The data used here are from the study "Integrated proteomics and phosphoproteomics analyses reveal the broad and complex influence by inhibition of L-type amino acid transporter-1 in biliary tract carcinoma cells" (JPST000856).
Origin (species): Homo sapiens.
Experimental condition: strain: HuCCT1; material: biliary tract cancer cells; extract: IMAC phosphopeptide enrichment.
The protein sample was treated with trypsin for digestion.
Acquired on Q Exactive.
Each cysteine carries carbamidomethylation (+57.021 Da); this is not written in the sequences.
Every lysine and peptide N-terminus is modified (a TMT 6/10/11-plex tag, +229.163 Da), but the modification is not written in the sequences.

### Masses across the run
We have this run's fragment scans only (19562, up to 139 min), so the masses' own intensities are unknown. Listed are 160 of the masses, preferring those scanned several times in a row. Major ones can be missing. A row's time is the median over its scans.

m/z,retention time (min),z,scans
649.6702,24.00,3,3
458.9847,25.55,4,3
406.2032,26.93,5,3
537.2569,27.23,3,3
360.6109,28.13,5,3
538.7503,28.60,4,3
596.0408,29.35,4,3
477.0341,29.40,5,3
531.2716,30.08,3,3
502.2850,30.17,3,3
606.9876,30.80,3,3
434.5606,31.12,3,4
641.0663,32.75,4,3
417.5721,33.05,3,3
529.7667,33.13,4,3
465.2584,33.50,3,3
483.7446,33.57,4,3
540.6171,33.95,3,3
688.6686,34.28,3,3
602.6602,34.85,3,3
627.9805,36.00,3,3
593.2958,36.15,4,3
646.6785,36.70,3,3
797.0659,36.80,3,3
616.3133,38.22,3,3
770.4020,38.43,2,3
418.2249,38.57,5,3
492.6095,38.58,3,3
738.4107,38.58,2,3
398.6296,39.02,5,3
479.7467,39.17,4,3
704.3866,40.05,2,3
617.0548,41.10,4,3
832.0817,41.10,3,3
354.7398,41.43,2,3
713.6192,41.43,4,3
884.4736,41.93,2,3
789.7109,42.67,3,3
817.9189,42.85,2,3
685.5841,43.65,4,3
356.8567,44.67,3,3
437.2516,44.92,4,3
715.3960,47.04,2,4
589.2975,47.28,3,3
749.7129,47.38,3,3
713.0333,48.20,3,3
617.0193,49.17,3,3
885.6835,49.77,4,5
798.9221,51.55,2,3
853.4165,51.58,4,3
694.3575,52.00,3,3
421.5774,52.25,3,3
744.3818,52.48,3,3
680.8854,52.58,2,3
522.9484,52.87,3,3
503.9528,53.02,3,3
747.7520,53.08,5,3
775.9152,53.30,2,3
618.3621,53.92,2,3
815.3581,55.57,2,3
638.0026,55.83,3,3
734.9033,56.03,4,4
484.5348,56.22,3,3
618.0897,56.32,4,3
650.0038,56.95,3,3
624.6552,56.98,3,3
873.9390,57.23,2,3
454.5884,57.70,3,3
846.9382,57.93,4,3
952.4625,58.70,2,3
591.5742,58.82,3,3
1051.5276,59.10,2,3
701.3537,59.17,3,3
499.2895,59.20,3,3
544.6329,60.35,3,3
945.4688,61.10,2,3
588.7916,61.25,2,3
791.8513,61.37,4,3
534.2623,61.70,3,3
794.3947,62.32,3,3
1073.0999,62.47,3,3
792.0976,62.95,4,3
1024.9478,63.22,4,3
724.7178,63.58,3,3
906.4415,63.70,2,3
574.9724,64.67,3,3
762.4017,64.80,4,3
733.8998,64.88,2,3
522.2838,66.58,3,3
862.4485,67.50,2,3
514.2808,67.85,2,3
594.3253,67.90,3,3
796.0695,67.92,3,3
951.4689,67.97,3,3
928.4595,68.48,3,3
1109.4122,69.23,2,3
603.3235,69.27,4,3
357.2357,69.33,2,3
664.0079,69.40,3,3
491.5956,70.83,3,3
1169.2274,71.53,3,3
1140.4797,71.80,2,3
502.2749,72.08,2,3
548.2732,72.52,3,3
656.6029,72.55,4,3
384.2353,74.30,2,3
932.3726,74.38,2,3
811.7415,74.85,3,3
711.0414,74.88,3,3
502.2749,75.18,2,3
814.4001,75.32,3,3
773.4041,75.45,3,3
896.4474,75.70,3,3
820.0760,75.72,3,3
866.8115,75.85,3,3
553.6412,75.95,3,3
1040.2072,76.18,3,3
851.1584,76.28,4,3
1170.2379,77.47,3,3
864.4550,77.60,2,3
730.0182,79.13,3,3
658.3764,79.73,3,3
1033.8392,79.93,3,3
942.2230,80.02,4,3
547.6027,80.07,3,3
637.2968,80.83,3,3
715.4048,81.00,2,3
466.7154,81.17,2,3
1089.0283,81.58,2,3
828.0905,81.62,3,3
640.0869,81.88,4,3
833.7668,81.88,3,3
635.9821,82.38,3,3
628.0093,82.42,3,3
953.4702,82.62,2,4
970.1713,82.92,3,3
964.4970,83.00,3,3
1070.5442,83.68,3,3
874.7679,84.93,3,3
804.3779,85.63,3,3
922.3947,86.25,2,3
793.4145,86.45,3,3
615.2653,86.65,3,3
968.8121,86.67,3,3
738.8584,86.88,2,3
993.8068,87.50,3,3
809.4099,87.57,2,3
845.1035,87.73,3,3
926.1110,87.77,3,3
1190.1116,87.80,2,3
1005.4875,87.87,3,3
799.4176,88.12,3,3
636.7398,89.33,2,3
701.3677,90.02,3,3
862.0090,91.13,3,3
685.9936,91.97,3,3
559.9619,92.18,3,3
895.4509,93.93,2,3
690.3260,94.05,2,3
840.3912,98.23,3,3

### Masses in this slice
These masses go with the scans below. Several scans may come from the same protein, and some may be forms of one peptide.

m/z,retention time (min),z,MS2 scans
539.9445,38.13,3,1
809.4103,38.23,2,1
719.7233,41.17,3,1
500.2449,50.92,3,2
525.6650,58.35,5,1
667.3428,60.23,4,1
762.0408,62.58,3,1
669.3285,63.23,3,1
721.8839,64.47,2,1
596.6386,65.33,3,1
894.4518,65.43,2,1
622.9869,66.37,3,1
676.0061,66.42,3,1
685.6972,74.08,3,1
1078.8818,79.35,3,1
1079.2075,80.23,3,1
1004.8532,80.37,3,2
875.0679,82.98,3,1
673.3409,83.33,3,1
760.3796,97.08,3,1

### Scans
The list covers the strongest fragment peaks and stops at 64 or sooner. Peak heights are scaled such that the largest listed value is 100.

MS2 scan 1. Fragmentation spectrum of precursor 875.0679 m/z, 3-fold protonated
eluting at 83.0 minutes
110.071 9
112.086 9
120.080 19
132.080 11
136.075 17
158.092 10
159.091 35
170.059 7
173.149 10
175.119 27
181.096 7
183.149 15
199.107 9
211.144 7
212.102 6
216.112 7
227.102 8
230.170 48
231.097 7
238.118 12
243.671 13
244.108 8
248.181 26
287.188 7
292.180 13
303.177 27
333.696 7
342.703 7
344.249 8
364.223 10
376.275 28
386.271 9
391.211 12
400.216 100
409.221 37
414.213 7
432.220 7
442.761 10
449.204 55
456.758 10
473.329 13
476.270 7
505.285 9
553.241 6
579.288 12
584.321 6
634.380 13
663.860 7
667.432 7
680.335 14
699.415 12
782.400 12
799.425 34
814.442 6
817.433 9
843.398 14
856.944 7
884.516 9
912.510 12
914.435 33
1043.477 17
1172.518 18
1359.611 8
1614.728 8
First choice: RQS(ph)TDLPTGWEEAYTFEGAR
Estimated confidence: 0.85
Alternatives: RQST(ph)DLPTGWEEAYTFEGAR [0.05]
The fragments leave the site open.
From: Pleckstrin homology domain-containing family A member 5 (PLEKHA5, Q9HAU0)
Assigned peaks for the leading candidate:
110.071 9 unassigned
112.086 9 imm(R-NH3)
120.080 19 imm(F)
132.080 11 unassigned
136.075 17 imm(Y)
158.092 10 y1-NH3
159.091 35 imm(W)
170.059 7 unassigned
173.149 10 unassigned
175.119 27 y1
181.096 7 int. PT-H2O
183.149 15 int. LP-CO
199.107 9 int. PT
211.144 7 int. LP
212.102 6 unassigned
216.112 7 int. GW-CO
227.102 8 unassigned
230.170 48 whole tag
231.097 7 unassigned
238.118 12 unassigned
243.671 13 unassigned
244.108 8 int. GW
248.181 26 unassigned
287.188 7 unassigned
292.180 13 b3-H3PO4^2+
303.177 27 y3
333.696 7 unassigned
342.703 7 b4-H3PO4^2+
344.249 8 unassigned
364.223 10 unassigned
376.275 28 unassigned
386.271 9 b1
391.211 12 unassigned
400.216 100 b5-H3PO4^2+
409.221 37 unassigned
414.213 7 y4-H2O
432.220 7 y4
442.761 10 unassigned
449.204 55 b5^2+
456.758 10 b6-H3PO4^2+
473.329 13 unassigned
476.270 7 unassigned
505.285 9 b7-H3PO4^2+
553.241 6 unassigned
579.288 12 y5
584.321 6 b9-H3PO4^2+
634.380 13 unassigned
663.860 7 unassigned
667.432 7 unassigned
680.335 14 y6
699.415 12 unassigned
782.400 12 unassigned
799.425 34 b5-H3PO4
814.442 6 unassigned
817.433 9 unassigned
843.398 14 y7
856.944 7 unassigned
884.516 9 unassigned
912.510 12 b6-H3PO4
914.435 33 y8
1043.477 17 y9
1172.518 18 y10
1359.611 8 unassigned
1614.728 8 unassigned

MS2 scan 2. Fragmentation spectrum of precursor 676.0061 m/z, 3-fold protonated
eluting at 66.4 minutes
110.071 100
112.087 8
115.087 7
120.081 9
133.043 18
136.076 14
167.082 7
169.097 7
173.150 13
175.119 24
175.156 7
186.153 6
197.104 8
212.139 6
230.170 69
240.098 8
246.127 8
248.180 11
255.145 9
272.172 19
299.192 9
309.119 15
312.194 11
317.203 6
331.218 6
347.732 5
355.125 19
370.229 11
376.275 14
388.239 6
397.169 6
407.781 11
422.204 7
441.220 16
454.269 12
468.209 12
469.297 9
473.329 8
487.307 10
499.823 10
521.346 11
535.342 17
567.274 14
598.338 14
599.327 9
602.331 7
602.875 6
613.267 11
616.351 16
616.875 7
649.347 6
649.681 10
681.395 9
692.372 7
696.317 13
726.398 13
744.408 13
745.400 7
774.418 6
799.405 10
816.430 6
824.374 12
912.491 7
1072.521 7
First choice: S(ph)AVEQLCLAESTRPR
Estimated confidence: 0.99
From: Pleckstrin homology domain-containing family A member 5 (PLEKHA5, Q9HAU0)
Assigned peaks:
110.071 100 unassigned
112.087 8 imm(R-NH3)
115.087 7 unassigned
120.081 9 unassigned
133.043 18 imm(C(cam))
136.076 14 unassigned
167.082 7 unassigned
169.097 7 unassigned
173.150 13 unassigned
175.119 24 y1
175.156 7 unassigned
186.153 6 unassigned
197.104 8 unassigned
212.139 6 unassigned
230.170 69 whole tag
240.098 8 unassigned
246.127 8 unassigned
248.180 11 unassigned
255.145 9 y2-NH3
272.172 19 y2
299.192 9 unassigned
309.119 15 unassigned
312.194 11 unassigned
317.203 6 unassigned
331.218 6 unassigned
347.732 5 unassigned
355.125 19 unassigned
370.229 11 b2-H3PO4
376.275 14 unassigned
388.239 6 unassigned
397.169 6 b1
407.781 11 unassigned
422.204 7 unassigned
441.220 16 unassigned
454.269 12 unassigned
468.209 12 b2
469.297 9 b3-H3PO4
473.329 8 unassigned
487.307 10 unassigned
499.823 10 unassigned
521.346 11 unassigned
535.342 17 unassigned
567.274 14 b3
598.338 14 b4-H3PO4
599.327 9 y5-NH3
602.331 7 unassigned
602.875 6 unassigned
613.267 11 unassigned
616.351 16 y5
616.875 7 unassigned
649.347 6 unassigned
649.681 10 unassigned
681.395 9 unassigned
692.372 7 unassigned
696.317 13 b4
726.398 13 b5-H3PO4
744.408 13 unassigned
745.400 7 y6
774.418 6 unassigned
799.405 10 y7-NH3
816.430 6 y7
824.374 12 b5
912.491 7 y8-NH3
1072.521 7 y9-NH3

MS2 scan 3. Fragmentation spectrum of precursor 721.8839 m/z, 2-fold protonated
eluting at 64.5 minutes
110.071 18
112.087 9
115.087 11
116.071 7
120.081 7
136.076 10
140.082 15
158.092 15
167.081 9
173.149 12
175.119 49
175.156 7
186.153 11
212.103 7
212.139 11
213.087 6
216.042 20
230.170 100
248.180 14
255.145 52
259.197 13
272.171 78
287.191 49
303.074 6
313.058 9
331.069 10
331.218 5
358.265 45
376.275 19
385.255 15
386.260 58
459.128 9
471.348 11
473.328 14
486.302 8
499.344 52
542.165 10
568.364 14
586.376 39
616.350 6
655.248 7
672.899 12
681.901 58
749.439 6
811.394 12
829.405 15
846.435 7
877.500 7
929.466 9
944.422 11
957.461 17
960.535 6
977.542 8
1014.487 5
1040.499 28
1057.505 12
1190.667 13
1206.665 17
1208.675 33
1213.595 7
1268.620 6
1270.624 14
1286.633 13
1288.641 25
First choice: GVISY(ph)QTLPR
Estimated confidence: 0.95
From: Pleckstrin homology domain-containing family A member 5 (PLEKHA5, Q9HAU0)
Assigned peaks:
110.071 18 unassigned
112.087 9 imm(R-NH3)
115.087 11 unassigned
116.071 7 unassigned
120.081 7 unassigned
136.076 10 imm(Y)
140.082 15 unassigned
158.092 15 y1-NH3
167.081 9 unassigned
173.149 12 unassigned
175.119 49 y1
175.156 7 unassigned
186.153 11 unassigned
212.103 7 unassigned
212.139 11 unassigned
213.087 6 unassigned
216.042 20 imm(Y(ph))
230.170 100 whole tag
248.180 14 unassigned
255.145 52 y2-NH3
259.197 13 a1
272.171 78 y2
287.191 49 b1
303.074 6 int. SY(ph)-CO
313.058 9 int. SY(ph)-H2O
331.069 10 int. SY(ph)
331.218 5 unassigned
358.265 45 a2
376.275 19 unassigned
385.255 15 y3
386.260 58 b2
459.128 9 int. SY(ph)Q
471.348 11 a3
473.328 14 unassigned
486.302 8 y4
499.344 52 b3
542.165 10 unassigned
568.364 14 b4-H2O
586.376 39 b4
616.350 6 unassigned
655.248 7 unassigned
672.899 12 precursor-H3PO4^2+
681.901 58 unassigned
749.439 6 unassigned
811.394 12 b5-H2O
829.405 15 b5
846.435 7 unassigned
877.500 7 unassigned
929.466 9 a6
944.422 11 y7
957.461 17 b6
960.535 6 unassigned
977.542 8 unassigned
1014.487 5 unassigned
1040.499 28 b7-H2O
1057.505 12 y8
1190.667 13 unassigned
1206.665 17 unassigned
1208.675 33 unassigned
1213.595 7 unassigned
1268.620 6 unassigned
1270.624 14 unassigned
1286.633 13 unassigned
1288.641 25 unassigned

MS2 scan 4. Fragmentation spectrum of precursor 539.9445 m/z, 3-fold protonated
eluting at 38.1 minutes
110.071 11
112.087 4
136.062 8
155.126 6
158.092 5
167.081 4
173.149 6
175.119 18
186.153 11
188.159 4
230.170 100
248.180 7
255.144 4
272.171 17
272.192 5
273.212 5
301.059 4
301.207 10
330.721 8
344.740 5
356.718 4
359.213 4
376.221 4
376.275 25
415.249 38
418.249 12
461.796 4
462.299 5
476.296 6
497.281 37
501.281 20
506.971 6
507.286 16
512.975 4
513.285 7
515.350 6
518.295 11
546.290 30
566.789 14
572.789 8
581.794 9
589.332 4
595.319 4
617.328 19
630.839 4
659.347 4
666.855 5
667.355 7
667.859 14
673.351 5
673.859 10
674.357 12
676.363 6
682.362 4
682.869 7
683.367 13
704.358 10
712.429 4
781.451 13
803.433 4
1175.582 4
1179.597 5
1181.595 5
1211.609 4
First choice: ANMASSS(ph)QRK
Estimated confidence: 0.55
Alternatives: ANMASS(ph)SQRK [0.40]
The fragments leave the site open.
From: Centrin-2 (CETN2, P41208)
Assigned peaks for the leading candidate:
110.071 11 unassigned
112.087 4 imm(R-NH3)
136.062 8 unassigned
155.126 6 unassigned
158.092 5 unassigned
167.081 4 unassigned
173.149 6 unassigned
175.119 18 unassigned
186.153 11 unassigned
188.159 4 unassigned
230.170 100 whole tag
248.180 7 unassigned
255.144 4 unassigned
272.171 17 unassigned
272.192 5 unassigned
273.212 5 a1
301.059 4 unassigned
301.207 10 b1
330.721 8 y3^2+
344.740 5 unassigned
356.718 4 unassigned
359.213 4 unassigned
376.221 4 unassigned
376.275 25 y1
415.249 38 b2
418.249 12 unassigned
461.796 4 unassigned
462.299 5 unassigned
476.296 6 unassigned
497.281 37 unassigned
501.281 20 unassigned
506.971 6 unassigned
507.286 16 precursor-H3PO4^3+
512.975 4 unassigned
513.285 7 unassigned
515.350 6 y2-NH3
518.295 11 a3
546.290 30 b3
566.789 14 unassigned
572.789 8 b9-H3PO4^2+
581.794 9 unassigned
589.332 4 a4
595.319 4 unassigned
617.328 19 b4
630.839 4 unassigned
659.347 4 unassigned
666.855 5 unassigned
667.355 7 unassigned
667.859 14 unassigned
673.351 5 unassigned
673.859 10 unassigned
674.357 12 unassigned
676.363 6 a5
682.362 4 unassigned
682.869 7 unassigned
683.367 13 unassigned
704.358 10 b5
712.429 4 unassigned
781.451 13 unassigned
803.433 4 unassigned
1175.582 4 unassigned
1179.597 5 unassigned
1181.595 5 unassigned
1211.609 4 unassigned

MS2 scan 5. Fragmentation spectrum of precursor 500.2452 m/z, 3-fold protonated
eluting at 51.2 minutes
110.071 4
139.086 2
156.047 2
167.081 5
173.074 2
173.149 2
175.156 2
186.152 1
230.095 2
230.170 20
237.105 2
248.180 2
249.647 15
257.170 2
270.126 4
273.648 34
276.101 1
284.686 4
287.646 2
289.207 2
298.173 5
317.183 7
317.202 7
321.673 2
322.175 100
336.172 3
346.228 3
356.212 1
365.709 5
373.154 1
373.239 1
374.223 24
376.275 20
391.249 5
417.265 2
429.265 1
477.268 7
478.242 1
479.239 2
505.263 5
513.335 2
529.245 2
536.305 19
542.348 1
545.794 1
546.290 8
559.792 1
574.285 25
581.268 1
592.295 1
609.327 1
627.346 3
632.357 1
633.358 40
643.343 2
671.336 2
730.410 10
First choice: SGMS(ph)PPPCK
Estimated confidence: 0.99
From: Epithelial splicing regulatory protein 2 (ESRP2, Q9H6T0)
Assigned peaks:
110.071 4 unassigned
139.086 2 unassigned
156.047 2 unassigned
167.081 5 unassigned
173.074 2 unassigned
173.149 2 unassigned
175.156 2 unassigned
186.152 1 unassigned
230.095 2 unassigned
230.170 20 whole tag
237.105 2 unassigned
248.180 2 unassigned
249.647 15 unassigned
257.170 2 unassigned
270.126 4 unassigned
273.648 34 unassigned
276.101 1 unassigned
284.686 4 unassigned
287.646 2 unassigned
289.207 2 a1
298.173 5 unassigned
317.183 7 y3^2+
317.202 7 b1
321.673 2 unassigned
322.175 100 unassigned
336.172 3 unassigned
346.228 3 a2
356.212 1 b2-H2O
365.709 5 y4^2+
373.154 1 unassigned
373.239 1 unassigned
374.223 24 b2
376.275 20 y1
391.249 5 unassigned
417.265 2 unassigned
429.265 1 unassigned
477.268 7 a3
478.242 1 unassigned
479.239 2 unassigned
505.263 5 b3
513.335 2 unassigned
529.245 2 unassigned
536.305 19 y2
542.348 1 unassigned
545.794 1 unassigned
546.290 8 unassigned
559.792 1 unassigned
574.285 25 b4-H3PO4
581.268 1 unassigned
592.295 1 unassigned
609.327 1 unassigned
627.346 3 unassigned
632.357 1 unassigned
633.358 40 y3
643.343 2 unassigned
671.336 2 b5-H3PO4
730.410 10 y4

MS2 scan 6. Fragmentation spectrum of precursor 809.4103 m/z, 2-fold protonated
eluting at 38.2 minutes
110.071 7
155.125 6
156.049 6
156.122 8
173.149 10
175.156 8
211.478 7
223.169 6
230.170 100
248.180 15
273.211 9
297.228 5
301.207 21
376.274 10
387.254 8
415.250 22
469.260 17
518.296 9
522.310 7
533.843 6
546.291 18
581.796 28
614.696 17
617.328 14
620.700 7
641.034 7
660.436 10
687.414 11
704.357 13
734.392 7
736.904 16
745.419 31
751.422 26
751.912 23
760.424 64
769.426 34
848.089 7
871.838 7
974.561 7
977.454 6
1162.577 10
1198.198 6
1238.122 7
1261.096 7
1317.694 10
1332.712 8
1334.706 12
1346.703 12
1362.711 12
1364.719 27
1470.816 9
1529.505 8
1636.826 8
First choice: ANMASS(ph)SQRK
Estimated confidence: 0.50
Alternatives: ANMASSS(ph)QRK [0.45]
The fragments leave the site open.
From: Centrin-2 (CETN2, P41208)
Assigned peaks for the leading candidate:
110.071 7 unassigned
155.125 6 unassigned
156.049 6 unassigned
156.122 8 unassigned
173.149 10 unassigned
175.156 8 unassigned
211.478 7 unassigned
223.169 6 unassigned
230.170 100 whole tag
248.180 15 unassigned
273.211 9 a1
297.228 5 unassigned
301.207 21 b1
376.274 10 y1
387.254 8 a2
415.250 22 b2
469.260 17 unassigned
518.296 9 a3
522.310 7 unassigned
533.843 6 unassigned
546.291 18 b3
581.796 28 unassigned
614.696 17 unassigned
617.328 14 b4
620.700 7 unassigned
641.034 7 unassigned
660.436 10 y3
687.414 11 unassigned
704.357 13 b5
734.392 7 unassigned
736.904 16 unassigned
745.419 31 unassigned
751.422 26 unassigned
751.912 23 unassigned
760.424 64 precursor-H3PO4^2+
769.426 34 unassigned
848.089 7 unassigned
871.838 7 unassigned
974.561 7 y7-H3PO4
977.454 6 unassigned
1162.577 10 unassigned
1198.198 6 unassigned
1238.122 7 unassigned
1261.096 7 unassigned
1317.694 10 unassigned
1332.712 8 unassigned
1334.706 12 unassigned
1346.703 12 unassigned
1362.711 12 unassigned
1364.719 27 unassigned
1470.816 9 unassigned
1529.505 8 unassigned
1636.826 8 unassigned

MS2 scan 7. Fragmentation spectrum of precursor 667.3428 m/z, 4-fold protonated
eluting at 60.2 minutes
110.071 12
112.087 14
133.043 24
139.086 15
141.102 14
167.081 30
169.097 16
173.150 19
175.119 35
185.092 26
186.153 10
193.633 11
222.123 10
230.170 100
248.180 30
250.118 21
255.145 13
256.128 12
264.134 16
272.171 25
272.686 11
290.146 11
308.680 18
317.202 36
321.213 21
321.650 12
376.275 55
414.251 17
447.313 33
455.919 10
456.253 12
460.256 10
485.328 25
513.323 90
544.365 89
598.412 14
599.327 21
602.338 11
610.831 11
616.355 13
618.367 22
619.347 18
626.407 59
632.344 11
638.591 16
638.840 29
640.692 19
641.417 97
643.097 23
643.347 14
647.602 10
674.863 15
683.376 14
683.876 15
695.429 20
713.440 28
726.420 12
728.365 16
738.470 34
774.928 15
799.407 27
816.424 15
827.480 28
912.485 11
First choice: TERPRS(ph)AVEQLCLAESTRPR with an M+1 precursor
Estimated confidence: 0.35
Alternatives: TERPRSAVEQLCLAES(ph)TRPR with an M+1 precursor [0.30]; TERPRSAVEQLCLAEST(ph)RPR with an M+1 precursor [0.10]
The fragments leave the site open.
From: Pleckstrin homology domain-containing family A member 5 (PLEKHA5, Q9HAU0), if the peptide is right
Assigned peaks for the leading candidate:
110.071 12 unassigned
112.087 14 imm(R-NH3)
133.043 24 imm(C(cam))
139.086 15 unassigned
141.102 14 unassigned
167.081 30 unassigned
169.097 16 unassigned
173.150 19 unassigned
175.119 35 y1
185.092 26 unassigned
186.153 10 unassigned
193.633 11 unassigned
222.123 10 unassigned
230.170 100 whole tag
248.180 30 unassigned
250.118 21 unassigned
255.145 13 y2-NH3
256.128 12 unassigned
264.134 16 unassigned
272.171 25 y2
272.686 11 unassigned
290.146 11 unassigned
308.680 18 b3^2+
317.202 36 unassigned
321.213 21 unassigned
321.650 12 unassigned
376.275 55 unassigned
414.251 17 unassigned
447.313 33 unassigned
455.919 10 unassigned
456.253 12 y8-H2O^2+
460.256 10 b2
485.328 25 unassigned
513.323 90 unassigned
544.365 89 unassigned
598.412 14 unassigned
599.327 21 b3-NH3
602.338 11 unassigned
610.831 11 unassigned
616.355 13 b3
618.367 22 unassigned
619.347 18 b9-H3PO4^2+
626.407 59 unassigned
632.344 11 unassigned
638.591 16 unassigned
638.840 29 unassigned
640.692 19 unassigned
641.417 97 unassigned
643.097 23 unassigned
643.347 14 unassigned
647.602 10 unassigned
674.863 15 unassigned
683.376 14 b10-H3PO4^2+
683.876 15 b10-H3PO4^2+ 13C
695.429 20 unassigned
713.440 28 unassigned
726.420 12 unassigned
728.365 16 y6-NH3
738.470 34 unassigned
774.928 15 unassigned
799.407 27 y7-NH3
816.424 15 y7
827.480 28 unassigned
912.485 11 y8-NH3

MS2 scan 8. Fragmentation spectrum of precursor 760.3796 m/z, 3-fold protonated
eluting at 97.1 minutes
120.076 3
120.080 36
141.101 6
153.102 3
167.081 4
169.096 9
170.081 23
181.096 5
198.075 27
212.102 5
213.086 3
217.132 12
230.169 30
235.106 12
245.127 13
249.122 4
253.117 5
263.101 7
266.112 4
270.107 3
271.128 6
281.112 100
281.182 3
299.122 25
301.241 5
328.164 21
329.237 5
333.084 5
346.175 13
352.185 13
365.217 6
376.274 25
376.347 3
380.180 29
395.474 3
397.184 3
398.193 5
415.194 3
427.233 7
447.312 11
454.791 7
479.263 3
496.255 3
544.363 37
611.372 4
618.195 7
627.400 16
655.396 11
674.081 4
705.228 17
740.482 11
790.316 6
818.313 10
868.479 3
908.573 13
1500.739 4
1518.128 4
First choice: not identified

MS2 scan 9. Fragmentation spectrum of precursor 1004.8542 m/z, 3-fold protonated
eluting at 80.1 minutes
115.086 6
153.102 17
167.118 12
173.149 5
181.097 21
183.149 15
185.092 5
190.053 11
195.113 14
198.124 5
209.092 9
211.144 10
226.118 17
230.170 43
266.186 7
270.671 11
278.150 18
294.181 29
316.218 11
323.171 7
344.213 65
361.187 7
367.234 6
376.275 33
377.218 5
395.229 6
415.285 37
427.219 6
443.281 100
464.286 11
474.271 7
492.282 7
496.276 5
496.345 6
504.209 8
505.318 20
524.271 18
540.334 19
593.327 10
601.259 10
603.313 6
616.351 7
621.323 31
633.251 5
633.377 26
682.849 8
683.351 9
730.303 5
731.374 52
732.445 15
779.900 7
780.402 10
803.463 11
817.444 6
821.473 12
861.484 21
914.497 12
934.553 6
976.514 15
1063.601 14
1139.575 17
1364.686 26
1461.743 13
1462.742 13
First choice: NVPPPSIEPLT(ph)PPPQYDEVQEK
Estimated confidence: 0.99
From: Transmembrane protein 51 (TMEM51, Q9NW97)
Assigned peaks:
115.086 6 unassigned
153.102 17 unassigned
167.118 12 int. PP-CO
173.149 5 unassigned
181.097 21 unassigned
183.149 15 int. PL-CO
185.092 5 int. PS
190.053 11 unassigned
195.113 14 int. PP
198.124 5 int. PQ-CO
209.092 9 unassigned
211.144 10 int. PL
226.118 17 int. PQ
230.170 43 whole tag
266.186 7 unassigned
270.671 11 unassigned
278.150 18 unassigned
294.181 29 int. VPP
316.218 11 a1
323.171 7 int. PPQ
344.213 65 b1
361.187 7 unassigned
367.234 6 unassigned
376.275 33 y1
377.218 5 unassigned
395.229 6 int. PPSI
415.285 37 a2
427.219 6 int. PSIE
443.281 100 b2
464.286 11 unassigned
474.271 7 unassigned
492.282 7 int. PPPSI
496.276 5 unassigned
496.345 6 unassigned
504.209 8 int. PQYD
505.318 20 y2
524.271 18 int. PPSIE
540.334 19 b3
593.327 10 unassigned
601.259 10 int. PPQYD
603.313 6 unassigned
616.351 7 y3-NH3
621.323 31 int. PPPSIE
633.251 5 int. PQYDE
633.377 26 y3
682.849 8 y9^2+
683.351 9 y9^2+ 13C
730.303 5 int. PPQYDE
731.374 52 y10^2+
732.445 15 y4
779.900 7 y11^2+
780.402 10 y11^2+ 13C
803.463 11 b6-H2O
817.444 6 unassigned
821.473 12 b6
861.484 21 y5
914.497 12 unassigned
934.553 6 b7
976.514 15 y6
1063.601 14 b8
1139.575 17 y7
1364.686 26 y9
1461.743 13 y10
1462.742 13 y10 13C

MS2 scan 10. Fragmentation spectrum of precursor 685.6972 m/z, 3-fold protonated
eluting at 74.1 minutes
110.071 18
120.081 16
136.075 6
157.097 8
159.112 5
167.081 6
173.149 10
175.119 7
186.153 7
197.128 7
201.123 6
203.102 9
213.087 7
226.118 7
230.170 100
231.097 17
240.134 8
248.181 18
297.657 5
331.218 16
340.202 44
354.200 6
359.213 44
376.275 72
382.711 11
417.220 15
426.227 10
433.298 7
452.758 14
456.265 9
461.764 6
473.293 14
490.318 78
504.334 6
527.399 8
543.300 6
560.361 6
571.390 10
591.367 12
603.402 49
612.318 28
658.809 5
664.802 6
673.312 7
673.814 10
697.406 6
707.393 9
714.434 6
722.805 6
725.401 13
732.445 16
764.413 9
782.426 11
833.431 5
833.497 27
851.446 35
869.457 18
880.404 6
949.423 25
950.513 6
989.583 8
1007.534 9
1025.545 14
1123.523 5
First choice: EPSS(ph)LGSVGVTEINK
Estimated confidence: 0.90
Alternatives: EPS(ph)SLGSVGVTEINK [0.05]
The fragments leave the site open.
From: Uncharacterized protein C1orf226 (C1orf226, A1L170)
Assigned peaks for the leading candidate:
110.071 18 unassigned
120.081 16 unassigned
136.075 6 unassigned
157.097 8 int. VG
159.112 5 unassigned
167.081 6 unassigned
173.149 10 unassigned
175.119 7 unassigned
186.153 7 unassigned
197.128 7 unassigned
201.123 6 int. VT
203.102 9 int. TE-CO
213.087 7 int. TE-H2O
226.118 7 unassigned
230.170 100 whole tag
231.097 17 int. TE
240.134 8 unassigned
248.181 18 unassigned
297.657 5 unassigned
331.218 16 a1
340.202 44 unassigned
354.200 6 unassigned
359.213 44 b1
376.275 72 y1
382.711 11 unassigned
417.220 15 unassigned
426.227 10 unassigned
433.298 7 unassigned
452.758 14 unassigned
456.265 9 b2
461.764 6 unassigned
473.293 14 y2-NH3
490.318 78 y2
504.334 6 unassigned
527.399 8 unassigned
543.300 6 b3
560.361 6 unassigned
571.390 10 unassigned
591.367 12 unassigned
603.402 49 y3
612.318 28 b4-H3PO4
658.809 5 unassigned
664.802 6 unassigned
673.312 7 unassigned
673.814 10 unassigned
697.406 6 unassigned
707.393 9 unassigned
714.434 6 y4-H2O
722.805 6 unassigned
725.401 13 b5-H3PO4
732.445 16 y4
764.413 9 unassigned
782.426 11 b6-H3PO4
833.431 5 unassigned
833.497 27 y5
851.446 35 unassigned
869.457 18 b7-H3PO4
880.404 6 b6
949.423 25 b7-H2O
950.513 6 unassigned
989.583 8 y7
1007.534 9 unassigned
1025.545 14 b9-H3PO4
1123.523 5 b9

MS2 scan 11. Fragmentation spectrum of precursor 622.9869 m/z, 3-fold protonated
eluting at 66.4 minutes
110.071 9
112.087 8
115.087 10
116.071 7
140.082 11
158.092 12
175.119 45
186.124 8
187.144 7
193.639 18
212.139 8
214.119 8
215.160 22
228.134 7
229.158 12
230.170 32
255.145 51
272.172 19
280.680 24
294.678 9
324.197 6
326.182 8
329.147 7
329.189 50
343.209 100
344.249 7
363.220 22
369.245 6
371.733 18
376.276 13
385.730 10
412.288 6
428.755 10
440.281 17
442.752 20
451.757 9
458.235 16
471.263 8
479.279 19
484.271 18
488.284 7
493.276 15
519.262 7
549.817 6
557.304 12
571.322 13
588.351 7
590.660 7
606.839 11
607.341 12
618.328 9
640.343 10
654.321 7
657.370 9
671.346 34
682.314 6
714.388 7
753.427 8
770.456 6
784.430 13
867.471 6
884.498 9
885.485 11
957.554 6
First choice: RAMS(ph)LNTLNVDAPR
Estimated confidence: 0.99
From: Kinesin light chain 3 (KLC3, Q6P597)
Assigned peaks:
110.071 9 unassigned
112.087 8 imm(R-NH3)
115.087 10 unassigned
116.071 7 unassigned
140.082 11 unassigned
158.092 12 y1-NH3
175.119 45 y1
186.124 8 int. NV-CO
187.144 7 unassigned
193.639 18 b1^2+
212.139 8 unassigned
214.119 8 int. NV
215.160 22 unassigned
228.134 7 int. LN
229.158 12 b2^2+
230.170 32 whole tag
255.145 51 y2-NH3
272.172 19 y2
280.680 24 unassigned
294.678 9 b3^2+
324.197 6 unassigned
326.182 8 y3-NH3
329.147 7 int. NVD
329.189 50 b4-H3PO4^2+
343.209 100 y3
344.249 7 unassigned
363.220 22 unassigned
369.245 6 unassigned
371.733 18 unassigned
376.276 13 unassigned
385.730 10 b5-H3PO4^2+
412.288 6 unassigned
428.755 10 unassigned
440.281 17 b2-NH3
442.752 20 b6-H3PO4^2+
451.757 9 unassigned
458.235 16 y4
471.263 8 unassigned
479.279 19 unassigned
484.271 18 unassigned
488.284 7 unassigned
493.276 15 b7-H3PO4^2+
519.262 7 unassigned
549.817 6 b8-H3PO4^2+
557.304 12 y5
571.322 13 b3-NH3
588.351 7 b3
590.660 7 unassigned
606.839 11 b9-H3PO4^2+
607.341 12 b9-H3PO4^2+ 13C
618.328 9 unassigned
640.343 10 unassigned
654.321 7 y6-NH3
657.370 9 b4-H3PO4
671.346 34 y6
682.314 6 unassigned
714.388 7 unassigned
753.427 8 unassigned
770.456 6 b5-H3PO4
784.430 13 y7
867.471 6 y8-H2O
884.498 9 b6-H3PO4
885.485 11 y8
957.554 6 unassigned

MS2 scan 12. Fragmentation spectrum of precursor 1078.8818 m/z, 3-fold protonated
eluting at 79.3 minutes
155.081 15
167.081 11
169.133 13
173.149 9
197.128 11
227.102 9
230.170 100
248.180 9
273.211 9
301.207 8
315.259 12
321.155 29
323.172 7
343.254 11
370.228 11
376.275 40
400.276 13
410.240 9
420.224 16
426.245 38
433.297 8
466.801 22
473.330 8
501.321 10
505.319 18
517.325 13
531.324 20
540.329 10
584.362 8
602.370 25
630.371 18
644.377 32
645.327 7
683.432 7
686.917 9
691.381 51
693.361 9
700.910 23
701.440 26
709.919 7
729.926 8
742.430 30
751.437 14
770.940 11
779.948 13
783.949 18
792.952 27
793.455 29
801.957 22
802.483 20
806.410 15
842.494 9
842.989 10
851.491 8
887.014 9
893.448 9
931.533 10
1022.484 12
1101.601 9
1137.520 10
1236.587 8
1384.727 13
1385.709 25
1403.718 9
First choice: LYKS(ph)EPELTTVAEVDESNGEEK
Estimated confidence: 0.99
From: Pleckstrin homology domain-containing family A member 5 (PLEKHA5, Q9HAU0)
Assigned peaks:
155.081 15 unassigned
167.081 11 unassigned
169.133 13 unassigned
173.149 9 unassigned
197.128 11 unassigned
227.102 9 unassigned
230.170 100 whole tag
248.180 9 unassigned
273.211 9 unassigned
301.207 8 unassigned
315.259 12 a1
321.155 29 unassigned
323.172 7 unassigned
343.254 11 b1
370.228 11 unassigned
376.275 40 y1
400.276 13 unassigned
410.240 9 unassigned
420.224 16 unassigned
426.245 38 unassigned
433.297 8 unassigned
466.801 22 b4-H3PO4^2+
473.330 8 unassigned
501.321 10 unassigned
505.319 18 y2
517.325 13 unassigned
531.324 20 b5-H3PO4^2+
540.329 10 unassigned
584.362 8 unassigned
602.370 25 unassigned
630.371 18 unassigned
644.377 32 unassigned
645.327 7 unassigned
683.432 7 unassigned
686.917 9 unassigned
691.381 51 y4
693.361 9 b7^2+
700.910 23 b8-H3PO4^2+
701.440 26 unassigned
709.919 7 unassigned
729.926 8 unassigned
742.430 30 unassigned
751.437 14 b9-H3PO4^2+
770.940 11 unassigned
779.948 13 unassigned
783.949 18 unassigned
792.952 27 unassigned
793.455 29 unassigned
801.957 22 b10-H3PO4^2+
802.483 20 unassigned
806.410 15 unassigned
842.494 9 unassigned
842.989 10 unassigned
851.491 8 b11-H3PO4^2+
887.014 9 b12-H3PO4^2+
893.448 9 unassigned
931.533 10 unassigned
1022.484 12 unassigned
1101.601 9 unassigned
1137.520 10 unassigned
1236.587 8 unassigned
1384.727 13 unassigned
1385.709 25 b7
1403.718 9 unassigned

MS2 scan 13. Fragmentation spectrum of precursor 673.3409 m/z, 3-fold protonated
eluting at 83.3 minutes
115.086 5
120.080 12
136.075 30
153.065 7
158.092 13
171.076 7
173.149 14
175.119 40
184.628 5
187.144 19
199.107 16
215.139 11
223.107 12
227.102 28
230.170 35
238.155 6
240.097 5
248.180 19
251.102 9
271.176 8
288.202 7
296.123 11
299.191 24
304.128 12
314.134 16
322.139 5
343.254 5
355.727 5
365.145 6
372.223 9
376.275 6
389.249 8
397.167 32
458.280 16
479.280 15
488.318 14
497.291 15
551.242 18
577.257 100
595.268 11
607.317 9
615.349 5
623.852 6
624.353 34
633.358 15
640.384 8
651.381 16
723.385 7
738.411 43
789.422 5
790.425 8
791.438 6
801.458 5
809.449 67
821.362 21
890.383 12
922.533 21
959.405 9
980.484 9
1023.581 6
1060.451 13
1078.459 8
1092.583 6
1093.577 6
First choice: S(ph)PTPESSTIASYVTLR
Estimated confidence: 0.99
From: Pleckstrin homology domain-containing family A member 5 (PLEKHA5, Q9HAU0)
Assigned peaks:
115.086 5 unassigned
120.080 12 unassigned
136.075 30 imm(Y)
153.065 7 unassigned
158.092 13 y1-NH3
171.076 7 unassigned
173.149 14 unassigned
175.119 40 y1
184.628 5 unassigned
187.144 19 int. TI-CO
199.107 16 int. PT
215.139 11 int. TI
223.107 12 int. SY-CO
227.102 28 int. PE
230.170 35 whole tag
238.155 6 unassigned
240.097 5 unassigned
248.180 19 unassigned
251.102 9 int. SY
271.176 8 y2-NH3
288.202 7 y2
296.123 11 int. PES-H2O
299.191 24 unassigned
304.128 12 int. ASY-H2O
314.134 16 int. PES
322.139 5 int. ASY
343.254 5 unassigned
355.727 5 unassigned
365.145 6 unassigned
372.223 9 y3-NH3
376.275 6 unassigned
389.249 8 y3
397.167 32 b1
458.280 16 unassigned
479.280 15 unassigned
488.318 14 y4
497.291 15 b3-H3PO4
551.242 18 unassigned
577.257 100 b3-H2O
595.268 11 b3
607.317 9 unassigned
615.349 5 unassigned
623.852 6 unassigned
624.353 34 unassigned
633.358 15 unassigned
640.384 8 unassigned
651.381 16 y5
723.385 7 b5-H3PO4
738.411 43 y6
789.422 5 unassigned
790.425 8 unassigned
791.438 6 y7-H2O
801.458 5 unassigned
809.449 67 y7
821.362 21 b5
890.383 12 b6-H2O
922.533 21 y8
959.405 9 unassigned
980.484 9 unassigned
1023.581 6 y9
1060.451 13 unassigned
1078.459 8 b8-H2O
1092.583 6 unassigned
1093.577 6 y10-NH3

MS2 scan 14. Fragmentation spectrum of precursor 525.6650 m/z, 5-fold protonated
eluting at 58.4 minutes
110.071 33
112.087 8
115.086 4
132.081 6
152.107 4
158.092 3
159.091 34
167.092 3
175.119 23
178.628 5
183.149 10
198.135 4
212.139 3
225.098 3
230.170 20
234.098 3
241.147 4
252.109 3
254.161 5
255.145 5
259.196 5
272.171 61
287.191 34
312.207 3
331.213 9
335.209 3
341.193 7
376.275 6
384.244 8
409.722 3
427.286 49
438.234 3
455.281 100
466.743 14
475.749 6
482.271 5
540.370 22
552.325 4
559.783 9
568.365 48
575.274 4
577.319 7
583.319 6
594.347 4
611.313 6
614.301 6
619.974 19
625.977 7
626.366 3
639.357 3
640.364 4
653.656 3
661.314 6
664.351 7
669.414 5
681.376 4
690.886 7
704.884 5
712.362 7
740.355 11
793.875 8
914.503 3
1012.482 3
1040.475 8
First choice: GPALTPIRDEEWGGHSPRS(ph)PR
Estimated confidence: 0.95
From: Lipolysis-stimulated lipoprotein receptor (LSR, Q86X29)
Assigned peaks:
110.071 33 imm(H)
112.087 8 imm(R-NH3)
115.086 4 unassigned
132.081 6 unassigned
152.107 4 unassigned
158.092 3 y1-NH3
159.091 34 imm(W)
167.092 3 unassigned
175.119 23 y1
178.628 5 unassigned
183.149 10 unassigned
198.135 4 unassigned
212.139 3 unassigned
225.098 3 int. HS
230.170 20 whole tag
234.098 3 unassigned
241.147 4 unassigned
252.109 3 int. GGH
254.161 5 y2-H2O
255.145 5 y2-NH3
259.196 5 a1
272.171 61 y2
287.191 34 b1
312.207 3 unassigned
331.213 9 unassigned
335.209 3 unassigned
341.193 7 y3-H3PO4
376.275 6 unassigned
384.244 8 b2
409.722 3 y7-H3PO4^2+
427.286 49 a3
438.234 3 y8-H3PO4^2+
455.281 100 b3
466.743 14 y9-H3PO4^2+
475.749 6 unassigned
482.271 5 int. PIRD
540.370 22 a4
552.325 4 unassigned
559.783 9 y10-H3PO4^2+
568.365 48 b4
575.274 4 unassigned
577.319 7 unassigned
583.319 6 unassigned
594.347 4 y5-H3PO4
611.313 6 int. PIRDE
614.301 6 unassigned
619.974 19 unassigned
625.977 7 unassigned
626.366 3 unassigned
639.357 3 unassigned
640.364 4 b10^2+
653.656 3 unassigned
661.314 6 unassigned
664.351 7 unassigned
669.414 5 b5
681.376 4 y6-H3PO4
690.886 7 unassigned
704.884 5 b11^2+
712.362 7 unassigned
740.355 11 int. PIRDEE
793.875 8 unassigned
914.503 3 unassigned
1012.482 3 unassigned
1040.475 8 unassigned

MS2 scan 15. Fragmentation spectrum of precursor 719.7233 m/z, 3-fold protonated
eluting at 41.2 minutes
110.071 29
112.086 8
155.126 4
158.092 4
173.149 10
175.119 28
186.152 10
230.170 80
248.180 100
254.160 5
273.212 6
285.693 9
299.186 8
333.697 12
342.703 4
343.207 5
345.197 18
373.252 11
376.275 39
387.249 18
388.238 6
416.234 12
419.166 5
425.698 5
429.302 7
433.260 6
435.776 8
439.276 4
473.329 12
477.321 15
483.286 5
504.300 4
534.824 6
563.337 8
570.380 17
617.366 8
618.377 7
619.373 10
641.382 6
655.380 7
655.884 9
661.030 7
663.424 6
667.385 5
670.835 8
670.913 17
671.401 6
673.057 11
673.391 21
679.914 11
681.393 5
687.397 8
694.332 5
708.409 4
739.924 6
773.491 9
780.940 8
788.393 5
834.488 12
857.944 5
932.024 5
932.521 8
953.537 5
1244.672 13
First choice: DAKPPTGPSPAT(ph)PARR
Estimated confidence: 0.75
Alternatives: DAKPPTGPS(ph)PATPARR [0.20]
The fragments leave the site open.
From: P2Y purinoceptor 2 (P2RY2, P41231)
Assigned peaks for the leading candidate:
110.071 29 unassigned
112.086 8 imm(R-NH3)
155.126 4 unassigned
158.092 4 y1-NH3
173.149 10 unassigned
175.119 28 y1
186.152 10 unassigned
230.170 80 whole tag
248.180 100 unassigned
254.160 5 unassigned
273.212 6 unassigned
285.693 9 unassigned
299.186 8 unassigned
333.697 12 unassigned
342.703 4 unassigned
343.207 5 unassigned
345.197 18 b1
373.252 11 unassigned
376.275 39 unassigned
387.249 18 b3^2+
388.238 6 a2
416.234 12 b2
419.166 5 unassigned
425.698 5 unassigned
429.302 7 unassigned
433.260 6 unassigned
435.776 8 b4^2+
439.276 4 unassigned
473.329 12 unassigned
477.321 15 unassigned
483.286 5 unassigned
504.300 4 unassigned
534.824 6 b6^2+
563.337 8 b7^2+
570.380 17 unassigned
617.366 8 unassigned
618.377 7 unassigned
619.373 10 unassigned
641.382 6 unassigned
655.380 7 b9^2+
655.884 9 b9^2+ 13C
661.030 7 unassigned
663.424 6 unassigned
667.385 5 unassigned
670.835 8 unassigned
670.913 17 unassigned
671.401 6 unassigned
673.057 11 unassigned
673.391 21 unassigned
679.914 11 unassigned
681.393 5 unassigned
687.397 8 unassigned
694.332 5 unassigned
708.409 4 unassigned
739.924 6 unassigned
773.491 9 b3
780.940 8 b12-H3PO4^2+
788.393 5 unassigned
834.488 12 unassigned
857.944 5 unassigned
932.024 5 unassigned
932.521 8 unassigned
953.537 5 unassigned
1244.672 13 unassigned

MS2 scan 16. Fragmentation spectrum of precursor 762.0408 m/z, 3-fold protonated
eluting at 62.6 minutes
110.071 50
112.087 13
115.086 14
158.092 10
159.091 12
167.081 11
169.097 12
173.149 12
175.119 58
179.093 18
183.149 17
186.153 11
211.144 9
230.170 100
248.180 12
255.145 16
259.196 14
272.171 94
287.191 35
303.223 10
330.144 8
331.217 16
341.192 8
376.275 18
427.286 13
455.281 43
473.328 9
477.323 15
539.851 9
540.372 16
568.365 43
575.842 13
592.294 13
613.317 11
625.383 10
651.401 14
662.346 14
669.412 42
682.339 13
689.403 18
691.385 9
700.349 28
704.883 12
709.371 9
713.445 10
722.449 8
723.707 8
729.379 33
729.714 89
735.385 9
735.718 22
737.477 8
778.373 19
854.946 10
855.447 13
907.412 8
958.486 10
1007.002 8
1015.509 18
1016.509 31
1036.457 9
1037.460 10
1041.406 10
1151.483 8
Compared with scan 14, the neutral mass is about 340.19 Da lighter. Recurring here: scan 14's b1, b3, b4, b5, b11^2+, y1 and y2.
First choice: GPALTPIRDEEWGGHS(ph)PR
Estimated confidence: 0.99
From: Lipolysis-stimulated lipoprotein receptor (LSR, Q86X29)
Assigned peaks:
110.071 50 imm(H)
112.087 13 imm(R-NH3)
115.086 14 unassigned
158.092 10 y1-NH3
159.091 12 imm(W)
167.081 11 unassigned
169.097 12 int. PA
173.149 12 unassigned
175.119 58 y1
179.093 18 unassigned
183.149 17 int. PI-CO
186.153 11 unassigned
211.144 9 int. PI
230.170 100 whole tag
248.180 12 unassigned
255.145 16 y2-NH3
259.196 14 a1
272.171 94 y2
287.191 35 b1
303.223 10 unassigned
330.144 8 unassigned
331.217 16 unassigned
341.192 8 y3-H3PO4
376.275 18 unassigned
427.286 13 a3
455.281 43 b3
473.328 9 unassigned
477.323 15 unassigned
539.851 9 unassigned
540.372 16 a4
568.365 43 b4
575.842 13 b9^2+
592.294 13 y6-H3PO4
613.317 11 unassigned
625.383 10 unassigned
651.401 14 b5-H2O
662.346 14 unassigned
669.412 42 b5
682.339 13 unassigned
689.403 18 unassigned
691.385 9 unassigned
700.349 28 unassigned
704.883 12 b11^2+
709.371 9 unassigned
713.445 10 unassigned
722.449 8 unassigned
723.707 8 unassigned
729.379 33 precursor-H3PO4^3+
729.714 89 unassigned
735.385 9 unassigned
735.718 22 unassigned
737.477 8 unassigned
778.373 19 y7-H3PO4
854.946 10 b14^2+
855.447 13 b14^2+ 13C
907.412 8 y8-H3PO4
958.486 10 unassigned
1007.002 8 unassigned
1015.509 18 unassigned
1016.509 31 unassigned
1036.457 9 y9-H3PO4
1037.460 10 y9-H3PO4 13C
1041.406 10 unassigned
1151.483 8 y10-H3PO4

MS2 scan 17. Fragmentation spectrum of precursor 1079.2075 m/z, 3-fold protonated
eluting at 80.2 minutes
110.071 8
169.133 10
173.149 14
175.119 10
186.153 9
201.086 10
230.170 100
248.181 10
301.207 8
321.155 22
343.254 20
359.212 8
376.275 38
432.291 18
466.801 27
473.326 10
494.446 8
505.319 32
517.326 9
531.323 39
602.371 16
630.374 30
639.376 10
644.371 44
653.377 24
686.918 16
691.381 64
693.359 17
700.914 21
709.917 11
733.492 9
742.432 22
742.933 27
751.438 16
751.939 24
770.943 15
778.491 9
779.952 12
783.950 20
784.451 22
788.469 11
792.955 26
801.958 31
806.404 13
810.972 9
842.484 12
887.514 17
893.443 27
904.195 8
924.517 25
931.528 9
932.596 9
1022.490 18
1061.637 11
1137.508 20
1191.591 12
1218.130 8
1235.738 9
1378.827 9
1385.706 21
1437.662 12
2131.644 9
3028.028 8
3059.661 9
First choice: LYKS(ph)EPELTTVAEVDESNGEEK with an M+1 precursor
Estimated confidence: 0.95
From: Pleckstrin homology domain-containing family A member 5 (PLEKHA5, Q9HAU0)
Assigned peaks:
110.071 8 unassigned
169.133 10 unassigned
173.149 14 unassigned
175.119 10 unassigned
186.153 9 unassigned
201.086 10 unassigned
230.170 100 whole tag
248.181 10 unassigned
301.207 8 unassigned
321.155 22 unassigned
343.254 20 b1
359.212 8 unassigned
376.275 38 y1
432.291 18 b3^2+
466.801 27 b4-H3PO4^2+
473.326 10 unassigned
494.446 8 unassigned
505.319 32 y2
517.326 9 unassigned
531.323 39 b5-H3PO4^2+
602.371 16 unassigned
630.374 30 unassigned
639.376 10 unassigned
644.371 44 b7-H3PO4^2+
653.377 24 unassigned
686.918 16 unassigned
691.381 64 y4
693.359 17 b7^2+
700.914 21 b8-H3PO4^2+
709.917 11 unassigned
733.492 9 unassigned
742.432 22 unassigned
742.933 27 unassigned
751.438 16 b9-H3PO4^2+
751.939 24 b9-H3PO4^2+ 13C
770.943 15 unassigned
778.491 9 unassigned
779.952 12 unassigned
783.950 20 unassigned
784.451 22 unassigned
788.469 11 unassigned
792.955 26 unassigned
801.958 31 b10-H3PO4^2+
806.404 13 unassigned
810.972 9 unassigned
842.484 12 unassigned
887.514 17 unassigned
893.443 27 unassigned
904.195 8 unassigned
924.517 25 unassigned
931.528 9 unassigned
932.596 9 b4-H3PO4
1022.490 18 unassigned
1061.637 11 b5-H3PO4
1137.508 20 unassigned
1191.591 12 unassigned
1218.130 8 unassigned
1235.738 9 unassigned
1378.827 9 unassigned
1385.706 21 b7
1437.662 12 unassigned
2131.644 9 unassigned
3028.028 8 unassigned
3059.661 9 unassigned

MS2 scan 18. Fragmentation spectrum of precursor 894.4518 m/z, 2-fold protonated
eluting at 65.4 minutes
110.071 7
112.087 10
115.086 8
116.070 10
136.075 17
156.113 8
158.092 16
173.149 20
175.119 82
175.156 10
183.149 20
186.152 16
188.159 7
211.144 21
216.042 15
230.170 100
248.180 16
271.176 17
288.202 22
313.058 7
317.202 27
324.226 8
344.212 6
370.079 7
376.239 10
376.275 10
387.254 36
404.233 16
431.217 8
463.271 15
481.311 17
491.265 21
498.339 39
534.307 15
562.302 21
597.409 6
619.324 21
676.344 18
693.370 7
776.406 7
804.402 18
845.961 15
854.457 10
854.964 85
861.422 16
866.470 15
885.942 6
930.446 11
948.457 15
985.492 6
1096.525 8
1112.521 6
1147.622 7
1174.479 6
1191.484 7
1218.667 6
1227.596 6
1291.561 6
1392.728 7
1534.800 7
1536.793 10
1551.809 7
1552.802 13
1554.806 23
First choice: SSSAGGQGSY(ph)VPLLR
Estimated confidence: 0.80
Alternatives: SSSAGGQGS(ph)YVPLLR [0.15]
The fragments leave the site open.
From: Lipolysis-stimulated lipoprotein receptor (LSR, Q86X29)
Assigned peaks for the leading candidate:
110.071 7 unassigned
112.087 10 imm(R-NH3)
115.086 8 unassigned
116.070 10 unassigned
136.075 17 imm(Y)
156.113 8 unassigned
158.092 16 y1-NH3
173.149 20 unassigned
175.119 82 y1
175.156 10 unassigned
183.149 20 int. PL-CO
186.152 16 unassigned
188.159 7 unassigned
211.144 21 int. PL
216.042 15 imm(Y(ph))
230.170 100 whole tag
248.180 16 unassigned
271.176 17 y2-NH3
288.202 22 y2
313.058 7 unassigned
317.202 27 b1
324.226 8 int. PLL
344.212 6 unassigned
370.079 7 unassigned
376.239 10 a2
376.275 10 unassigned
387.254 36 unassigned
404.233 16 b2
431.217 8 unassigned
463.271 15 a3
481.311 17 y4-NH3
491.265 21 b3
498.339 39 y4
534.307 15 a4
562.302 21 b4
597.409 6 y5
619.324 21 b5
676.344 18 b6
693.370 7 unassigned
776.406 7 a7
804.402 18 b7
845.961 15 unassigned
854.457 10 unassigned
854.964 85 unassigned
861.422 16 b8
866.470 15 unassigned
885.942 6 unassigned
930.446 11 b9-H2O
948.457 15 b9
985.492 6 unassigned
1096.525 8 unassigned
1112.521 6 unassigned
1147.622 7 unassigned
1174.479 6 unassigned
1191.484 7 b10
1218.667 6 unassigned
1227.596 6 unassigned
1291.561 6 unassigned
1392.728 7 unassigned
1534.800 7 unassigned
1536.793 10 unassigned
1551.809 7 unassigned
1552.802 13 unassigned
1554.806 23 unassigned

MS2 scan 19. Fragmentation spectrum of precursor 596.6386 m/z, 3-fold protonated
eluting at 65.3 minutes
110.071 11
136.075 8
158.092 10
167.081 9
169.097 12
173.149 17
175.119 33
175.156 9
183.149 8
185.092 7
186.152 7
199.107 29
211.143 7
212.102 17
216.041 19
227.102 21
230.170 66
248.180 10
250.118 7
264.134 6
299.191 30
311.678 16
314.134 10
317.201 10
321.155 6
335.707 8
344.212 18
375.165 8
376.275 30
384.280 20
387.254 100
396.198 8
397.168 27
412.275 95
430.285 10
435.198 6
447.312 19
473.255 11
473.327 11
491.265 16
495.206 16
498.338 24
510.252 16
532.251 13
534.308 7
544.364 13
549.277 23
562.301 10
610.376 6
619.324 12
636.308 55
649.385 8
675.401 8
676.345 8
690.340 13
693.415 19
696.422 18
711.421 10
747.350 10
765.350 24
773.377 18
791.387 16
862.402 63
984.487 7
First choice: SSSAGGQGSY(ph)VPLLR
Estimated confidence: 0.75
Alternatives: SSSAGGQGS(ph)YVPLLR [0.15]
The fragments leave the site open.
From: Lipolysis-stimulated lipoprotein receptor (LSR, Q86X29)
Assigned peaks for the leading candidate:
110.071 11 unassigned
136.075 8 imm(Y)
158.092 10 y1-NH3
167.081 9 unassigned
169.097 12 unassigned
173.149 17 unassigned
175.119 33 y1
175.156 9 unassigned
183.149 8 unassigned
185.092 7 unassigned
186.152 7 unassigned
199.107 29 unassigned
211.143 7 unassigned
212.102 17 unassigned
216.041 19 imm(Y(ph))
227.102 21 unassigned
230.170 66 whole tag
248.180 10 unassigned
250.118 7 unassigned
264.134 6 unassigned
299.191 30 unassigned
311.678 16 unassigned
314.134 10 unassigned
317.201 10 b1
321.155 6 unassigned
335.707 8 unassigned
344.212 18 unassigned
375.165 8 unassigned
376.275 30 unassigned
384.280 20 unassigned
387.254 100 unassigned
396.198 8 unassigned
397.168 27 unassigned
412.275 95 unassigned
430.285 10 unassigned
435.198 6 unassigned
447.312 19 unassigned
473.255 11 b3-H2O
473.327 11 unassigned
491.265 16 b3
495.206 16 unassigned
498.338 24 y4
510.252 16 unassigned
532.251 13 unassigned
534.308 7 a4
544.364 13 unassigned
549.277 23 unassigned
562.301 10 b4
610.376 6 unassigned
619.324 12 b5
636.308 55 unassigned
649.385 8 unassigned
675.401 8 unassigned
676.345 8 b6
690.340 13 unassigned
693.415 19 unassigned
696.422 18 unassigned
711.421 10 unassigned
747.350 10 unassigned
765.350 24 unassigned
773.377 18 unassigned
791.387 16 unassigned
862.402 63 unassigned
984.487 7 y8

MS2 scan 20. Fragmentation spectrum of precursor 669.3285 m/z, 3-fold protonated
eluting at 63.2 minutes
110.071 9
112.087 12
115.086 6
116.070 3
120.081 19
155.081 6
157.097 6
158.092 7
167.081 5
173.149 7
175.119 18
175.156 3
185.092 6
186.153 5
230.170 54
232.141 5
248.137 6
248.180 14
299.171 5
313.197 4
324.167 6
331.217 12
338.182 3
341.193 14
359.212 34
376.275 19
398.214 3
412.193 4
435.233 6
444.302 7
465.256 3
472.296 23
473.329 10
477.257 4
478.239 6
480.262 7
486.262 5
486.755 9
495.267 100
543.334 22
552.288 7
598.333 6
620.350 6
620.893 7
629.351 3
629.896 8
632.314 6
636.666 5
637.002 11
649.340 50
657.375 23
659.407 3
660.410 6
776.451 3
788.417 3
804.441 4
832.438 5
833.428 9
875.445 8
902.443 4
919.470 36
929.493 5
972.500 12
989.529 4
First choice: ELANFDPSRPGPPS(ph)GR
Estimated confidence: 0.95
From: Lipolysis-stimulated lipoprotein receptor (LSR, Q86X29)
Assigned peaks:
110.071 9 unassigned
112.087 12 imm(R-NH3)
115.086 6 unassigned
116.070 3 unassigned
120.081 19 imm(F)
155.081 6 int. PG
157.097 6 int. PS-CO
158.092 7 y1-NH3
167.081 5 int. PS-H2O
173.149 7 unassigned
175.119 18 y1
175.156 3 unassigned
185.092 6 int. PS
186.153 5 unassigned
230.170 54 whole tag
232.141 5 y2
248.137 6 y5-H3PO4^2+
248.180 14 unassigned
299.171 5 int. LAN
313.197 4 unassigned
324.167 6 unassigned
331.217 12 a1
338.182 3 unassigned
341.193 14 int. PSR
359.212 34 b1
376.275 19 unassigned
398.214 3 y4-H3PO4
412.193 4 unassigned
435.233 6 unassigned
444.302 7 a2
465.256 3 unassigned
472.296 23 b2
473.329 10 unassigned
477.257 4 unassigned
478.239 6 unassigned
480.262 7 unassigned
486.262 5 unassigned
486.755 9 unassigned
495.267 100 y5-H3PO4
543.334 22 b3
552.288 7 y6-H3PO4
598.333 6 unassigned
620.350 6 unassigned
620.893 7 unassigned
629.351 3 unassigned
629.896 8 unassigned
632.314 6 unassigned
636.666 5 precursor-H3PO4^3+
637.002 11 unassigned
649.340 50 y7-H3PO4
657.375 23 b4
659.407 3 unassigned
660.410 6 unassigned
776.451 3 a5
788.417 3 unassigned
804.441 4 b5
832.438 5 unassigned
833.428 9 unassigned
875.445 8 unassigned
902.443 4 b6-NH3
919.470 36 b6
929.493 5 unassigned
972.500 12 unassigned
989.529 4 y10-H3PO4

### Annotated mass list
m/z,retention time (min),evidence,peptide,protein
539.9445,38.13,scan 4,ANMASSS(ph)QRK (site uncertain),CETN2
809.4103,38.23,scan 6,ANMASS(ph)SQRK (site uncertain),CETN2
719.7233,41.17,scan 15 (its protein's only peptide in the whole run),DAKPPTGPSPAT(ph)PARR (site uncertain),P2RY2 (rests on one peptide)
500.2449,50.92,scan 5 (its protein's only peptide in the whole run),SGMS(ph)PPPCK,ESRP2 (rests on one peptide)
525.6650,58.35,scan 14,GPALTPIRDEEWGGHSPRS(ph)PR,LSR
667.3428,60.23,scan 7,TERPRS(ph)AVEQLCLAESTRPR with an M+1 precursor (only a guess),"PLEKHA5, if the peptide is right"
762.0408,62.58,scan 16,GPALTPIRDEEWGGHS(ph)PR,LSR
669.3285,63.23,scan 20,ELANFDPSRPGPPS(ph)GR,LSR
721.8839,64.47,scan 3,GVISY(ph)QTLPR,PLEKHA5
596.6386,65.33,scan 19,SSSAGGQGSY(ph)VPLLR (site uncertain),LSR
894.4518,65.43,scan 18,SSSAGGQGSY(ph)VPLLR (site uncertain),LSR
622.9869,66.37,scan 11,RAMS(ph)LNTLNVDAPR,KLC3
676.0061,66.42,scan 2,S(ph)AVEQLCLAESTRPR,PLEKHA5
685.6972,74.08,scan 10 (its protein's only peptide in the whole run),EPSS(ph)LGSVGVTEINK (site uncertain),C1orf226 (rests on one peptide)
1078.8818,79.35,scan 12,LYKS(ph)EPELTTVAEVDESNGEEK,PLEKHA5
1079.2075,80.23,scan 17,LYKS(ph)EPELTTVAEVDESNGEEK with an M+1 precursor,PLEKHA5
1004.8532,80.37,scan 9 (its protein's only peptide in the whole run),NVPPPSIEPLT(ph)PPPQYDEVQEK,TMEM51 (rests on one peptide)
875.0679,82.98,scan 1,RQS(ph)TDLPTGWEEAYTFEGAR (site uncertain),PLEKHA5
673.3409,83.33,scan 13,S(ph)PTPESSTIASYVTLR,PLEKHA5
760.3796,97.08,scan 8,no label,-

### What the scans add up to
- Scans 1, 2, 3, 12, 13 and 17: 5 peptides of Pleckstrin homology domain-containing family A member 5 (PLEKHA5, Q9HAU0). These scans cover residues 53-72, 432-441, 806-827, 855-870 and 885-899 of its 1116 residues. Scan 7 may belong here too.
- Scans 14, 16, 18, 19 and 20: 4 peptides of Lipolysis-stimulated lipoprotein receptor (LSR, Q86X29). These scans cover residues 363-377, 411-426 and 449-469 of its 649 residues.